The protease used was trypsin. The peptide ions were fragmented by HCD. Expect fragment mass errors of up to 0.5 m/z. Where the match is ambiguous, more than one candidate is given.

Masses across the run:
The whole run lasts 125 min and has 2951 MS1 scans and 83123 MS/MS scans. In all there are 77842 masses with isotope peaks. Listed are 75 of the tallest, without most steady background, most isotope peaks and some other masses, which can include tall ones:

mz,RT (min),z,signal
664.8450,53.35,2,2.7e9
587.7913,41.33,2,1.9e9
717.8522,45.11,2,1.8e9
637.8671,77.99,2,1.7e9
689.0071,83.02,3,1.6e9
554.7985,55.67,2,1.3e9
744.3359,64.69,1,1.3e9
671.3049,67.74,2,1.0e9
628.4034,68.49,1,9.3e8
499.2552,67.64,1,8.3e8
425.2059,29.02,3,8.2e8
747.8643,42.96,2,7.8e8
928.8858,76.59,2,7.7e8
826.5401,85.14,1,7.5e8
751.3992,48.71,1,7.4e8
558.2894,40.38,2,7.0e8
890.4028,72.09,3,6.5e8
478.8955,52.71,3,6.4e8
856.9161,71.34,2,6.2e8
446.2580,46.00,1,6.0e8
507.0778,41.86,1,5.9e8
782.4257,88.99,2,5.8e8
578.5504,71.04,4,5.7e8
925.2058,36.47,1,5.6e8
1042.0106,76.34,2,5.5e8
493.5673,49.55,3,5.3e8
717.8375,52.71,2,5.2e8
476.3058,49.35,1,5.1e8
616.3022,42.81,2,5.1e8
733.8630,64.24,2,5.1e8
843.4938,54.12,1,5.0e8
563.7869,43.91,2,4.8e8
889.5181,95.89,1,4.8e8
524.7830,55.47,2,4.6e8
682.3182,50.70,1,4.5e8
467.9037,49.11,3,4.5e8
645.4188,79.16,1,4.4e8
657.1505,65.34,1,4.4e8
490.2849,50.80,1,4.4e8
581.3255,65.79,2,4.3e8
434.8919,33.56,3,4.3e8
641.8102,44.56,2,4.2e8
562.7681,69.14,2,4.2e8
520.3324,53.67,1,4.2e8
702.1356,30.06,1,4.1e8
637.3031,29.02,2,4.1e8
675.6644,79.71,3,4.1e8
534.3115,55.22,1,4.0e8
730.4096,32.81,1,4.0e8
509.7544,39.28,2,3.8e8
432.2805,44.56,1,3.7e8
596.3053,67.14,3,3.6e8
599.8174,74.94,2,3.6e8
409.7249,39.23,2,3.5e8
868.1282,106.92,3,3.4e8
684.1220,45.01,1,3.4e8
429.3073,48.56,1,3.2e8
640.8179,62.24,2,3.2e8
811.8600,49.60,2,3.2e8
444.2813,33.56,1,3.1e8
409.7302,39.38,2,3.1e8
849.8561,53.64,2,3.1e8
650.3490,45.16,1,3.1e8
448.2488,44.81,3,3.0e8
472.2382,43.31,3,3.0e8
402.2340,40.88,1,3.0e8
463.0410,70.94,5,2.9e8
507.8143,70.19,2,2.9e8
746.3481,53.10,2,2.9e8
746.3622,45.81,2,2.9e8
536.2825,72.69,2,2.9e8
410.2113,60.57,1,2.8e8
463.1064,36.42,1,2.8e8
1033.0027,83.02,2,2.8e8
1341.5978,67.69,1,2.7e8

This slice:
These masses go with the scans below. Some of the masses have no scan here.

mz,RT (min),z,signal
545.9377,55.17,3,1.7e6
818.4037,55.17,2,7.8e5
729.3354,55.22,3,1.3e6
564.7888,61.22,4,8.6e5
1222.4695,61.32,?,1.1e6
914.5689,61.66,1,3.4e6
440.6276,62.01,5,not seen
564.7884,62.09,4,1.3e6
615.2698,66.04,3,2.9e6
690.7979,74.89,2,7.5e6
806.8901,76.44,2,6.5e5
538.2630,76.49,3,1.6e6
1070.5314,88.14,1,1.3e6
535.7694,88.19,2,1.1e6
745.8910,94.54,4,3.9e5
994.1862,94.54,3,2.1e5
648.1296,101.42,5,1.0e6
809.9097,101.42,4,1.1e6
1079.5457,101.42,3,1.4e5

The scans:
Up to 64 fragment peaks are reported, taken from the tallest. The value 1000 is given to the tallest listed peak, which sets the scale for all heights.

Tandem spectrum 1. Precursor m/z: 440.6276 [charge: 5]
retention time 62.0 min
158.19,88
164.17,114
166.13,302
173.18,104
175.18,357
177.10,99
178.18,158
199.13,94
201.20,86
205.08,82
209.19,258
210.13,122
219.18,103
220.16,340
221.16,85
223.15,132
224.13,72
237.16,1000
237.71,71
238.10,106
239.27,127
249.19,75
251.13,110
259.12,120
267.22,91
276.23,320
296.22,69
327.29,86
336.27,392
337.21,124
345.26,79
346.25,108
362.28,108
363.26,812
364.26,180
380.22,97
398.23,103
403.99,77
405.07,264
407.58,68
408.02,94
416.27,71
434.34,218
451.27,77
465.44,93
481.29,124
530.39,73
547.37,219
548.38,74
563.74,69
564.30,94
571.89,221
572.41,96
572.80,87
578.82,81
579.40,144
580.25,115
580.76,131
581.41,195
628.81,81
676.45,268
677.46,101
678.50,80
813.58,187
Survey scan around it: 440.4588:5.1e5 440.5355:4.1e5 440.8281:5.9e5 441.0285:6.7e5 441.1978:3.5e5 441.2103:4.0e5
Ion assignments:
- 175.18: y1+ +R
- 276.23: y2+ +T
- 363.26: y3+ +S
- 434.34: y4+ +A
- 547.37: y5+ +L
- 676.45: y6+ +E
- 813.58: y7+ +H
- 563.74: y10++ +SLL
- 237.16: b2+ +VH
- 336.27: b3+ +V
- 580.76: b10++
- 158.19: y1-NH3+
- 345.26: y3-H2O+
- 416.27: y4-H2O+
- 530.39: y5-NH3+
- 219.18: b2-H2O+
- 209.19: a2+
- 364.26: y3+ isotope
- 548.38: y5+ isotope
- 677.46: y6+ isotope
Possible peptides:
#1 VHVEDENHISLLHELASTR: 0.99

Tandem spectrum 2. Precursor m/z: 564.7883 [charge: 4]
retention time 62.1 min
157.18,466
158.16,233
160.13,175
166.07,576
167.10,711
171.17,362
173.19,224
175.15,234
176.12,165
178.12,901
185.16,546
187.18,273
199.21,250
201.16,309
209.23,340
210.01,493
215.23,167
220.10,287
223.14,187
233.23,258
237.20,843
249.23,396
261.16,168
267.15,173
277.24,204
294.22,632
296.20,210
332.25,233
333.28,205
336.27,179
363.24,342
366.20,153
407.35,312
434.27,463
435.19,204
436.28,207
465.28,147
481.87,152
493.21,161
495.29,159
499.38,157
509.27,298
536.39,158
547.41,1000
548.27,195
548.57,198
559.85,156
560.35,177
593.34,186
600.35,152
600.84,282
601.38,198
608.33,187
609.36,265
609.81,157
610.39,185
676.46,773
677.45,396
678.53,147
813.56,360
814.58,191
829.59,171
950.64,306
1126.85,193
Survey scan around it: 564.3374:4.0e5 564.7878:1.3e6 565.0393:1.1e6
Ion assignments:
- 175.15: y1+ +R
- 363.24: y3+ +ST
- 434.27: y4+ +A
- 547.41: y5+ +L
- 676.46: y6+ +E
- 813.56: y7+ +H
- 407.35: y7++
- 237.20: b2+ +VH
- 336.27: b3+ +V
- 465.28: b4+ +E
- 233.23: b4++
- 509.27: b8++
- 609.36: b10++ +IS
- 157.18: y1-H2O+
- 600.35: b10-H2O++
- 209.23: a2+
- 548.27: y5+ isotope
- 677.45: y6+ isotope
- 814.58: y7+ isotope
Possible peptides:
#1 VHVEDENH[+57.0215]ISLLHELASTR: 0.45
#2 VHVEDE[+57.0215]NHISLLHELASTR: 0.10
#3 VHVED[+57.0215]ENHISLLHELASTR: 0.05

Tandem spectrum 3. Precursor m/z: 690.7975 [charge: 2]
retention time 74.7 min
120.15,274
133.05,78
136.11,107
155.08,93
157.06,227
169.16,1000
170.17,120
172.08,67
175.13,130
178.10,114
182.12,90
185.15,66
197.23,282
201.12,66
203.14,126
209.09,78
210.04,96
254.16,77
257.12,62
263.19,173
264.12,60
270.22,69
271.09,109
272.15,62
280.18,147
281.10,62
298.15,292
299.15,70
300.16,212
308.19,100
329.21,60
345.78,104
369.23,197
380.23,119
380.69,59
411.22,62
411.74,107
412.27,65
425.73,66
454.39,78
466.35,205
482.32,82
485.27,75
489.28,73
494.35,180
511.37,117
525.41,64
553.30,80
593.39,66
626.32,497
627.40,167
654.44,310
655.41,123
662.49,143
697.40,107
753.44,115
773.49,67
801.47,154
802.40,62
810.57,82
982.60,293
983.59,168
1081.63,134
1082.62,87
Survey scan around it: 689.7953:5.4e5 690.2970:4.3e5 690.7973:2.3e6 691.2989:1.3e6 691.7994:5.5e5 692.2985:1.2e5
Ion assignments:
- 182.12: y1+ +Y
- 329.21: y2+ +F
- 489.28: y3+ +C[+57.0215]
- 626.32: y4+ +H
- 697.40: y5+ +A
- 810.57: y6+ +L
- 982.60: y8+ +GD
- 1081.63: y9+ +V
- 203.14: b2+ +SD
- 300.16: b3+ +P
- 454.39: y7-H2O++
- 185.15: b2-H2O+
- 553.30: b6-H2O+
- 175.13: a2+
- 120.15: imm. F
- 136.11: imm. Y
- 627.40: y4+ isotope
- 983.59: y8+ isotope
- 1082.62: y9+ isotope
Possible peptides:
#1 SDPVGDLAHC[+57.0215]FY: 0.99

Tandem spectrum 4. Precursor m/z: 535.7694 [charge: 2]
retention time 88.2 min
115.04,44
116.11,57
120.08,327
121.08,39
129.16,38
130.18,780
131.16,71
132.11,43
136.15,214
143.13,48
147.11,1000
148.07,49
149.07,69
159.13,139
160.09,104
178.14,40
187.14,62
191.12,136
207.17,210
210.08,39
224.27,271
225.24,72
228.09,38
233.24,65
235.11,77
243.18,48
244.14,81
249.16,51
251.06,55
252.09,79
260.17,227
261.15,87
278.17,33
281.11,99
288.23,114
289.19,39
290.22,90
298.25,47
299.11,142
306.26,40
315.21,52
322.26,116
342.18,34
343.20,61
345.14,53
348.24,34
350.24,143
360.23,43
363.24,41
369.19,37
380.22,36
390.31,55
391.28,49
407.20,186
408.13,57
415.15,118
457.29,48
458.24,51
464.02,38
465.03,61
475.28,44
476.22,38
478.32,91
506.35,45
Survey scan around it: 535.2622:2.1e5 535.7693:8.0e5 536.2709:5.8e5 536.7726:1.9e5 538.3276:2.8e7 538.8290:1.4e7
Ion assignments:
- 147.11: y1+ +Q
- 260.17: y2+ +L
- 350.24: b2+ +YW
- 506.35: b4+ +GV
- 243.18: y2-NH3+
- 322.26: a2+
- 407.20: b3+ or y3+
- 120.08: imm. F
- 159.13: imm. W
Possible peptides:
#1 YWGVASFLQ: 0.95

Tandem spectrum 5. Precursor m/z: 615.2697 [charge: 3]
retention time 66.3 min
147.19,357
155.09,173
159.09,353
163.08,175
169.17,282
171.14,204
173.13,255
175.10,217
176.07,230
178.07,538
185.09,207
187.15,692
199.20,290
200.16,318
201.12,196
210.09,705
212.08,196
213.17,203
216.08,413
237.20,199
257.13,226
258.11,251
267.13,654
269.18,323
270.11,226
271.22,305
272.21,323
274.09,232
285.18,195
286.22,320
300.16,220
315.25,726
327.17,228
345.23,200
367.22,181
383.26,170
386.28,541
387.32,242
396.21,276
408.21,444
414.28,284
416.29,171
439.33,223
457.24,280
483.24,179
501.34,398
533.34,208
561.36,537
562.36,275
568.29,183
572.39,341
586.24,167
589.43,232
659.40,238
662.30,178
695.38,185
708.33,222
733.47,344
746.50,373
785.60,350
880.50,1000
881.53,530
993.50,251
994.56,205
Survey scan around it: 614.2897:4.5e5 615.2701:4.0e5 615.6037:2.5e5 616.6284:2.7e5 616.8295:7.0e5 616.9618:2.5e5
Ion assignments:
- 175.10: y1+ +R
- 416.29: y4+ +PGS
- 572.39: y5+ +R
- 733.47: y14++
- 274.09: b2-H2O+
- 315.25: y6++ or b5++
Possible peptides:
#1 C[+57.0215]MSSYGRDNSGGRPGSR: 0.45

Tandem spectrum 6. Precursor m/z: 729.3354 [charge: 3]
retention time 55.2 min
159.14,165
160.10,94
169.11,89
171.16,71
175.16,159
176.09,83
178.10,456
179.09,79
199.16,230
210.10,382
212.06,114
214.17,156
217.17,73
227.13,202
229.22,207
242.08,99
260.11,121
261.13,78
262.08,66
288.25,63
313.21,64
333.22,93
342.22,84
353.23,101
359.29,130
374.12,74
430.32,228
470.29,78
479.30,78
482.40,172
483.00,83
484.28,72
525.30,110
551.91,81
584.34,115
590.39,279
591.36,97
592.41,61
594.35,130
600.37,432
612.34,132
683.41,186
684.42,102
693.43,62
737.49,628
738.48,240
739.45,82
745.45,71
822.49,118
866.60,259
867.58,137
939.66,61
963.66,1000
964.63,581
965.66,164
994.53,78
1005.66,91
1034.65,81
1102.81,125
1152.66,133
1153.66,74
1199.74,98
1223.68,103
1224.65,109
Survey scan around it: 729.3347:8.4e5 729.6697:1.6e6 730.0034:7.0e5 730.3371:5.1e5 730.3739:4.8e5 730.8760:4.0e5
Ion assignments:
- 175.16: y1+ +R
- 288.25: y2+ +L
- 359.29: y3+ +A
- 430.32: y4+ +A
- 590.39: y5+ +C[+57.0215]
- 737.49: y6+ +F
- 866.60: y7+ +E
- 963.66: y8+ +P
- 482.40: y8++
- 1034.65: y9+ +A
- 600.37: y17+++
- 159.14: b2+ +SA
- 260.11: b3+ +T
- 683.41: b8+
- 1152.66: b13+
- 1223.68: b14+ +A
- 1005.66: y20-H2O++
- 313.21: b4-H2O+
- 594.35: b7-H2O+
- 584.34: a7+
- 342.22: b8++ or y3-NH3+
- 612.34: b7+ or b14++
- 591.36: y5+ isotope
- 684.42: b8+ isotope
- 738.48: y6+ isotope
- 867.58: y7+ isotope
- 964.63: y8+ isotope
- 1153.66: b13+ isotope
Possible peptides:
#1 SATAGSHAPAADDAPEFC[+57.0215]AALR: 0.99

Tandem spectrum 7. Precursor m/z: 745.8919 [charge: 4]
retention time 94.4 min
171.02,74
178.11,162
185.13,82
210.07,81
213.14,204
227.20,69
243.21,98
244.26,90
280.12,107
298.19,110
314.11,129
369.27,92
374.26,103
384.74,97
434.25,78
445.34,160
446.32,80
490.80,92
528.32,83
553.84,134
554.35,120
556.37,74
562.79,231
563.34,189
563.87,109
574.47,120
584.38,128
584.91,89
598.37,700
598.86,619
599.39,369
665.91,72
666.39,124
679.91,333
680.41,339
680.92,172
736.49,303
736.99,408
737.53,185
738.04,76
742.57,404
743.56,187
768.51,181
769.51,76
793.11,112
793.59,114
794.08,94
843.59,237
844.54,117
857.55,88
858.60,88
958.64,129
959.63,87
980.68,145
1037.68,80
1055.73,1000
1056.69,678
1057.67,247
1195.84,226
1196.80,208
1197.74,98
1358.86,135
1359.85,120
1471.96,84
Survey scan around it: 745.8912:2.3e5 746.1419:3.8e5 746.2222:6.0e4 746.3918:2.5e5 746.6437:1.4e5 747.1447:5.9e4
Ion assignments:
- 374.26: y4+
- 445.34: y5+ +A
- 574.47: y6+ +E
- 742.57: y8+ +PA
- 843.59: y9+ +T
- 958.64: y10+ +D
- 1055.73: y11+ +P
- 584.91: y12++ +I
- 556.37: b4+
- 768.51: b6+ +PD
- 384.74: b6++
- 434.25: b7++ +V
- 980.68: b8+ +L
- 1195.84: b11+ +SGA
- 598.37: b11++
- 1358.86: b12+ +Y
- 679.91: b12++
- 1471.96: b13+ +I
- 736.49: b13++
- 793.11: b14++ +I
- 857.55: b15++ +E
- 1037.68: y11-H2O+
- 743.56: y8+ isotope
- 769.51: b6+ isotope
- 844.54: y9+ isotope
- 959.63: y10+ isotope
- 1056.69: y11+ isotope
- 1196.80: b11+ isotope
- 1359.85: b12+ isotope
Possible peptides:
#1 HRDFPDVLSGAYIIEVIPDTPAEAGGLK: 0.55
#2 HRDFPDVISGAYIIEVIPDTPAEAGGLK: 0.40

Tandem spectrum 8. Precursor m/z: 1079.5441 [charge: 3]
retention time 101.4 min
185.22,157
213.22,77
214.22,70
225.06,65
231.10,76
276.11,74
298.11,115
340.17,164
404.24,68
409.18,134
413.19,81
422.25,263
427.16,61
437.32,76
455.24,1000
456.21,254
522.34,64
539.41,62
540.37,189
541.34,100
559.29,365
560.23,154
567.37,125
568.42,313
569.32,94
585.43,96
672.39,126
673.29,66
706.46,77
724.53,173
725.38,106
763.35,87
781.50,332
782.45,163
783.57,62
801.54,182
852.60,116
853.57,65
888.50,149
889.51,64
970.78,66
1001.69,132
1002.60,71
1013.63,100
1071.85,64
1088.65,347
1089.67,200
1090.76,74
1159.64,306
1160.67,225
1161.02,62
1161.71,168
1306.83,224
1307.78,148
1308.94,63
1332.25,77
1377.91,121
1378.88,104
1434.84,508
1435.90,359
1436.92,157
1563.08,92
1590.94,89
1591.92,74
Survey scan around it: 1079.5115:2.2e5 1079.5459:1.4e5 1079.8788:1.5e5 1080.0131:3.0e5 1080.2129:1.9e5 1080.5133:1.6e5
Ion assignments:
- 422.25: y3+ +C[+57.0215]DK
- 559.29: y4+ +H
- 672.39: y5+ +L
- 801.54: y6+ +E
- 888.50: y7+ +S
- 1088.65: y9+ +SL
- 1159.64: y10+ +A
- 1306.83: y11+ +F
- 1377.91: y12+ +A
- 1434.84: y13+ +G
- 970.78: y26+++
- 213.22: b2+ +VL
- 781.50: b14++
- 404.24: y3-H2O+
- 185.22: a2+
- 1001.69: y8+ or y18-NH3++
- 560.23: y4+ isotope
- 673.29: y5+ isotope
- 889.51: y7+ isotope
- 1089.67: y9+ isotope
- 1160.67: y10+ isotope
- 1307.78: y11+ isotope
- 1378.88: y12+ isotope
- 1435.90: y13+ isotope
Possible peptides:
#1 VLDTFSEGLKQLDDLKGAFASLSELHC[+57.0215]DK: 0.99

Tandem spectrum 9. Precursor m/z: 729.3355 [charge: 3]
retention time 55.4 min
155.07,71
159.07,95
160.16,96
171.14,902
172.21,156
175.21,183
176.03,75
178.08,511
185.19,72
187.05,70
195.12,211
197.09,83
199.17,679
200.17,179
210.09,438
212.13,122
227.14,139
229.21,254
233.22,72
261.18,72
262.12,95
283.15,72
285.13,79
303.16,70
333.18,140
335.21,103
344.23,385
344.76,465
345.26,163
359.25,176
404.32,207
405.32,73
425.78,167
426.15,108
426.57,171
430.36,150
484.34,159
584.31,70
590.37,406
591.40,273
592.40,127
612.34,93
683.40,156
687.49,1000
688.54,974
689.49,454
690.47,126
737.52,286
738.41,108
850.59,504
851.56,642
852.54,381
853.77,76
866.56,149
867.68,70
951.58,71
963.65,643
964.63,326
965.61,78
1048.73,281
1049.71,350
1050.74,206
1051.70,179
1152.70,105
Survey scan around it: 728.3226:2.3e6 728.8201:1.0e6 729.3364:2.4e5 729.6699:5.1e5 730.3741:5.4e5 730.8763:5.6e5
Same precursor as scan 6 and at about the same time. The peaks in common include that scan's b13+, y1+, y3+, y4+, y5+, y6+, y7+ and y8+.
Ion assignments:
- 175.21: y1+ +R
- 359.25: y3+ +AL
- 430.36: y4+ +A
- 590.37: y5+ +C[+57.0215]
- 737.52: y6+ +F
- 866.56: y7+ +E
- 963.65: y8+ +P
- 159.07: b2+ +SA
- 683.40: b8+
- 851.56: b10+ +PA
- 426.57: b10++
- 1152.70: b13+ +ADD
- 584.31: a7+
- 612.34: b7+ or b14++
- 738.41: y6+ isotope
- 852.54: b10+ isotope
- 867.68: y7+ isotope
- 964.63: y8+ isotope
Possible peptides:
#1 SATAGSHAPAADDAPEFC[+57.0215]AALR: 0.99

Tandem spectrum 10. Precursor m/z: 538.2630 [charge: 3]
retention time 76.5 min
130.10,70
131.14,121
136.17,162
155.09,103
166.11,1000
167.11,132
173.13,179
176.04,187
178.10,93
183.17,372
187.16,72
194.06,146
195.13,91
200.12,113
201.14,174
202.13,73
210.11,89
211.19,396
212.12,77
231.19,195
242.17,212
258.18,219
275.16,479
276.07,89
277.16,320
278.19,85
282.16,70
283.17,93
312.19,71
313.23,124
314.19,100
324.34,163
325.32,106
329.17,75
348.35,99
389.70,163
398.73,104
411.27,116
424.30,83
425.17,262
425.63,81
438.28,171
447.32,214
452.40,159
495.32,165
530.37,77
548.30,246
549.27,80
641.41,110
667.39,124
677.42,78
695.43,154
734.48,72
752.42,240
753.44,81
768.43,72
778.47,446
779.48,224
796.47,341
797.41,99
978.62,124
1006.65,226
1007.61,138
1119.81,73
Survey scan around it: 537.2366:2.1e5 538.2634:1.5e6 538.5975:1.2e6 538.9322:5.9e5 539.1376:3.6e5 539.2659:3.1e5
Ion assignments:
- 166.11: y1+ +F
- 275.16: b2+ +HH
- 210.11: b4++ +GS
- 548.30: b5+ +E
- 695.43: b6+ +F
- 348.35: b6++
- 796.47: b7+ +T
- 398.73: b7++
- 447.32: b8++ +P
- 1006.65: b9+ +L
- 1119.81: b10+ +L
- 277.16: y2-H2O+
- 530.37: b5-H2O+
- 677.42: b6-H2O+
- 389.70: b7-H2O++
- 438.28: b8-H2O++
- 667.39: a6+
- 768.43: a7+
- 549.27: b5+ isotope
- 797.41: b7+ isotope
- 1007.61: b9+ isotope
Possible peptides:
#1 HHGSEFTPLLQAEF: 0.99

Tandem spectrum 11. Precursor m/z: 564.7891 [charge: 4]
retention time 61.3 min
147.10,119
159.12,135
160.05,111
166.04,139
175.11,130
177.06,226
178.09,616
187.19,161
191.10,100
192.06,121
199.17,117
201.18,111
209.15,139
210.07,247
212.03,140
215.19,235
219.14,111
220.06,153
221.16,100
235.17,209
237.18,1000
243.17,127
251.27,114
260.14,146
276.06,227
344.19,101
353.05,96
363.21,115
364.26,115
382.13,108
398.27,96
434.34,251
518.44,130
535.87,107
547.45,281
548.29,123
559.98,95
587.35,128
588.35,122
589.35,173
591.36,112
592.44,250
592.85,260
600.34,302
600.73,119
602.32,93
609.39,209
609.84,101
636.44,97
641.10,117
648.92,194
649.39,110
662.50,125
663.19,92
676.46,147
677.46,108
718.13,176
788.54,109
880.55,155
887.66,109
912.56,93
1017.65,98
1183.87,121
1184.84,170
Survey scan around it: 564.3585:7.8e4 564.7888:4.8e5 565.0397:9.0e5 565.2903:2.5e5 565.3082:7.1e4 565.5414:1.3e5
Compared with scan 1, the neutral mass is about 57.03 Da heavier. Shared peaks include scan 1's b2+, y1+, y3+, y4+, y5+ and y6+. Shifted by that mass, divided by the ion's charge: scan 1's y10++ to 592.44.
Ion assignments:
- 175.11: y1+ +R
- 363.21: y3+ +ST
- 434.34: y4+ +A
- 547.45: y5+ +L
- 676.46: y6+ +E
- 1183.87: y10+
- 592.44: y10++
- 648.92: y11++ +I
- 237.18: b2+ +VH
- 548.29: y5+ isotope
Possible peptides:
#1 VHVEDENHISLLH[+57.0215]ELASTR: 0.55

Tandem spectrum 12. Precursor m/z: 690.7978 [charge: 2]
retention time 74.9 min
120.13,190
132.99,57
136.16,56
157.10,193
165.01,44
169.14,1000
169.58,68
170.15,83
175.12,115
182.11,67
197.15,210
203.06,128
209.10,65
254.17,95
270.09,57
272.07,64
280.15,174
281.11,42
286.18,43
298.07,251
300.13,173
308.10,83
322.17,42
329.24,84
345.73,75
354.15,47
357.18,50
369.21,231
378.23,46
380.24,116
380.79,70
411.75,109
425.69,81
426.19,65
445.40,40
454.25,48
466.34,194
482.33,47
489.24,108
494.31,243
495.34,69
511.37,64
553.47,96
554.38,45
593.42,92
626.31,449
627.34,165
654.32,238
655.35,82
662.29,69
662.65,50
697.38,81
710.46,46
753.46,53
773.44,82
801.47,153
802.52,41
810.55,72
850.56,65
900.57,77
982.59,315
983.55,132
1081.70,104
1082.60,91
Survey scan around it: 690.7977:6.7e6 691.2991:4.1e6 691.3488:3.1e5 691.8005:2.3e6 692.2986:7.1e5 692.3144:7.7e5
Same precursor as scan 3 and at about the same time. Recurring here: that scan's y1+, y2+, y3+, y4+, y5+, y6+, y8+ and y9+.
Ion assignments:
- 182.11: y1+ +Y
- 329.24: y2+ +F
- 489.24: y3+ +C[+57.0215]
- 626.31: y4+ +H
- 697.38: y5+ +A
- 810.55: y6+ +L
- 982.59: y8+ +GD
- 1081.70: y9+ +V
- 203.06: b2+ +SD
- 300.13: b3+ +P
- 175.12: a2+
- 272.07: a3+
- 120.13: imm. F
- 136.16: imm. Y
- 627.34: y4+ isotope
- 983.55: y8+ isotope
Possible peptides:
#1 SDPVGDLAHC[+57.0215]FY: 0.99

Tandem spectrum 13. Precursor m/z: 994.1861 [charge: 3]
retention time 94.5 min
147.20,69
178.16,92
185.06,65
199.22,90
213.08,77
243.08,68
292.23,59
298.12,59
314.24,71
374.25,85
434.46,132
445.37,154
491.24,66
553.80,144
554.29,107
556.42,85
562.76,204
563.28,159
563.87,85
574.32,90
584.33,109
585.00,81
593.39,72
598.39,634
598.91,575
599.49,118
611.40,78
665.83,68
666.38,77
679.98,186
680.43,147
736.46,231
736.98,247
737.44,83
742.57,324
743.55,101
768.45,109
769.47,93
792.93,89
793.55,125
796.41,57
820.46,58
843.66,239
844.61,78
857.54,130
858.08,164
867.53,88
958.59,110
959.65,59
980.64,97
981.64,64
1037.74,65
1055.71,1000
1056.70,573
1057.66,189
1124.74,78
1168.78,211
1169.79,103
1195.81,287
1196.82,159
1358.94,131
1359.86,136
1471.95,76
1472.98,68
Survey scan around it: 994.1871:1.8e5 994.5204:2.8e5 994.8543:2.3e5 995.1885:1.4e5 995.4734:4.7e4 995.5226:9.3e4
Ion assignments:
- 147.20: y1+ +K
- 374.25: y4+ +GGL
- 445.37: y5+ +A
- 574.32: y6+ +E
- 742.57: y8+ +PA
- 843.66: y9+ +T
- 958.59: y10+ +D
- 1055.71: y11+ +P
- 1168.78: y12+ +I
- 585.00: y12++
- 556.42: b4+
- 768.45: b6+ +PD
- 867.53: b7+ +V
- 434.46: b7++
- 980.64: b8+ +L
- 491.24: b8++
- 1124.74: b10+ +SG
- 1195.81: b11+ +A
- 598.39: b11++
- 1358.94: b12+ +Y
- 679.98: b12++
- 1471.95: b13+ +I
- 736.46: b13++
- 792.93: b14++ +I
- 857.54: b15++ +E
- 1037.74: y11-H2O+
- 743.55: y8+ isotope
- 844.61: y9+ isotope
- 959.65: y10+ isotope
- 981.64: b8+ isotope
- 1056.70: y11+ isotope
- 1169.79: y12+ isotope
- 1196.82: b11+ isotope
- 1359.86: b12+ isotope
- 1472.98: b13+ isotope
Possible peptides:
#1 HRDFPDVLSGAYIIEVIPDTPAEAGGLK: 0.55
#2 HRDFPDVISGAYIIEVIPDTPAEAGGLK: 0.40

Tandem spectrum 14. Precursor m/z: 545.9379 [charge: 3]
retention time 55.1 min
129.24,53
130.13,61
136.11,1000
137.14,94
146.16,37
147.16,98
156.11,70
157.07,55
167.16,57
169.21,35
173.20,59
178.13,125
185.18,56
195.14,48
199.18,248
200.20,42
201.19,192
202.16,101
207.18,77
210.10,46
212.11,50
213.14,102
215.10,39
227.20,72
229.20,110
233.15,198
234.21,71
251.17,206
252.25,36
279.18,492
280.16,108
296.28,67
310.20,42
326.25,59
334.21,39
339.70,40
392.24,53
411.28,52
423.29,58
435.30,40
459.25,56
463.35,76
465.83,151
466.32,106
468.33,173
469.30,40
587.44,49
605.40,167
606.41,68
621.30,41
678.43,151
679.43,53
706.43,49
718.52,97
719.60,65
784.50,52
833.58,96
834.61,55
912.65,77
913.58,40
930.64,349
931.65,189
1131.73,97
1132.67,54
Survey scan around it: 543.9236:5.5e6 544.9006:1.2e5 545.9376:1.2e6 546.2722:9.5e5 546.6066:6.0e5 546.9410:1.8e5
Ion assignments:
- 147.16: y1+ +K
- 310.20: y2+ +Y
- 411.28: y3+ +T
- 468.33: y4+ +G
- 605.40: y5+ +H
- 718.52: y6+ +I
- 833.58: y7+ +D
- 930.64: y8+ +P
- 465.83: y8++
- 1131.73: y10+ +SN
- 279.18: b2+ +YD
- 392.24: b3+ +L
- 706.43: b6+ +ISN
- 129.24: y1-H2O+
- 587.44: y5-H2O+
- 251.17: a2+
- 678.43: a6+
- 136.11: imm. Y
- 469.30: y4+ isotope
- 606.41: y5+ isotope
- 834.61: y7+ isotope
- 931.65: y8+ isotope
- 1132.67: y10+ isotope
Possible peptides:
#1 YDLISNPDIHGTYK: 0.99

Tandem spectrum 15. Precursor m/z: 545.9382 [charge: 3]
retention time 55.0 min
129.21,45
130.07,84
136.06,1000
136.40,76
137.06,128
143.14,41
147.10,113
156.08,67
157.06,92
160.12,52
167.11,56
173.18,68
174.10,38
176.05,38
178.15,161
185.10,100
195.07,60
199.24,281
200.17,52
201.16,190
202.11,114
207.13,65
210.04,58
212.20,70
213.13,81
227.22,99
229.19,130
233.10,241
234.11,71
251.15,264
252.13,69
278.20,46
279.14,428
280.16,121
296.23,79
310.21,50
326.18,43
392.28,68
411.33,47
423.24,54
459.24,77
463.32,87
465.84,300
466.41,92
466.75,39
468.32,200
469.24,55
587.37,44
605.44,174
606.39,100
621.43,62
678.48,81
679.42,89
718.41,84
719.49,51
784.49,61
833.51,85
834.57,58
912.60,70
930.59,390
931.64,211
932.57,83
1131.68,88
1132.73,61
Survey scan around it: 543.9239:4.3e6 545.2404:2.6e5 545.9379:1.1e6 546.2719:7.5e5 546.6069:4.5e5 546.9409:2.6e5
The same precursor as scan 14 and at about the same time. Shared peaks include that scan's y3+, y4+, y5+, y6+, y7+, y8+, y8++ and y10+.
Ion assignments:
- 147.10: y1+ +K
- 310.21: y2+ +Y
- 411.33: y3+ +T
- 468.32: y4+ +G
- 605.44: y5+ +H
- 718.41: y6+ +I
- 833.51: y7+ +D
- 930.59: y8+ +P
- 465.84: y8++
- 1131.68: y10+ +SN
- 679.42: y12++ +LI
- 279.14: b2+ +YD
- 392.28: b3+ +L
- 129.21: y1-H2O+
- 587.37: y5-H2O+
- 251.15: a2+
- 678.48: a6+
- 136.06: imm. Y
- 469.24: y4+ isotope
- 719.49: y6+ isotope
- 834.57: y7+ isotope
- 931.64: y8+ isotope
- 1132.73: y10+ isotope
Possible peptides:
#1 YDLISNPDIHGTYK: 0.99

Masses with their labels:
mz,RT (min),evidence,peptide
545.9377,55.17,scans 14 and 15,YDLISNPDIHGTYK
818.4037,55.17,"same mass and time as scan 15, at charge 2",YDLISNPDIHGTYK
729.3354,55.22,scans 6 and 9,SATAGSHAPAADDAPEFC[+57.0215]AALR
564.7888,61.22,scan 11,VHVEDENHISLLH[+57.0215]ELASTR (uncertain)
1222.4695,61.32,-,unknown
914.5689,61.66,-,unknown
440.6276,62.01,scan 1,VHVEDENHISLLHELASTR
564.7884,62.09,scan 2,VHVEDENH[+57.0215]ISLLHELASTR (only a guess)
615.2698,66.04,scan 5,C[+57.0215]MSSYGRDNSGGRPGSR (only a guess)
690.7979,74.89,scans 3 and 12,SDPVGDLAHC[+57.0215]FY
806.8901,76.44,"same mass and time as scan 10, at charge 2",HHGSEFTPLLQAEF
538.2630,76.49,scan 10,HHGSEFTPLLQAEF
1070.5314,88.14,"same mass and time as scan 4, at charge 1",YWGVASFLQ
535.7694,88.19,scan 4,YWGVASFLQ
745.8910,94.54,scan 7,HRDFPDVLSGAYIIEVIPDTPAEAGGLK (I or L uncertain)
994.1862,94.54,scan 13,HRDFPDVLSGAYIIEVIPDTPAEAGGLK (I or L uncertain)
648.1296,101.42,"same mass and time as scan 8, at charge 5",VLDTFSEGLKQLDDLKGAFASLSELHC[+57.0215]DK
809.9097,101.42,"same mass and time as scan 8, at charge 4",VLDTFSEGLKQLDDLKGAFASLSELHC[+57.0215]DK
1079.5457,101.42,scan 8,VLDTFSEGLKQLDDLKGAFASLSELHC[+57.0215]DK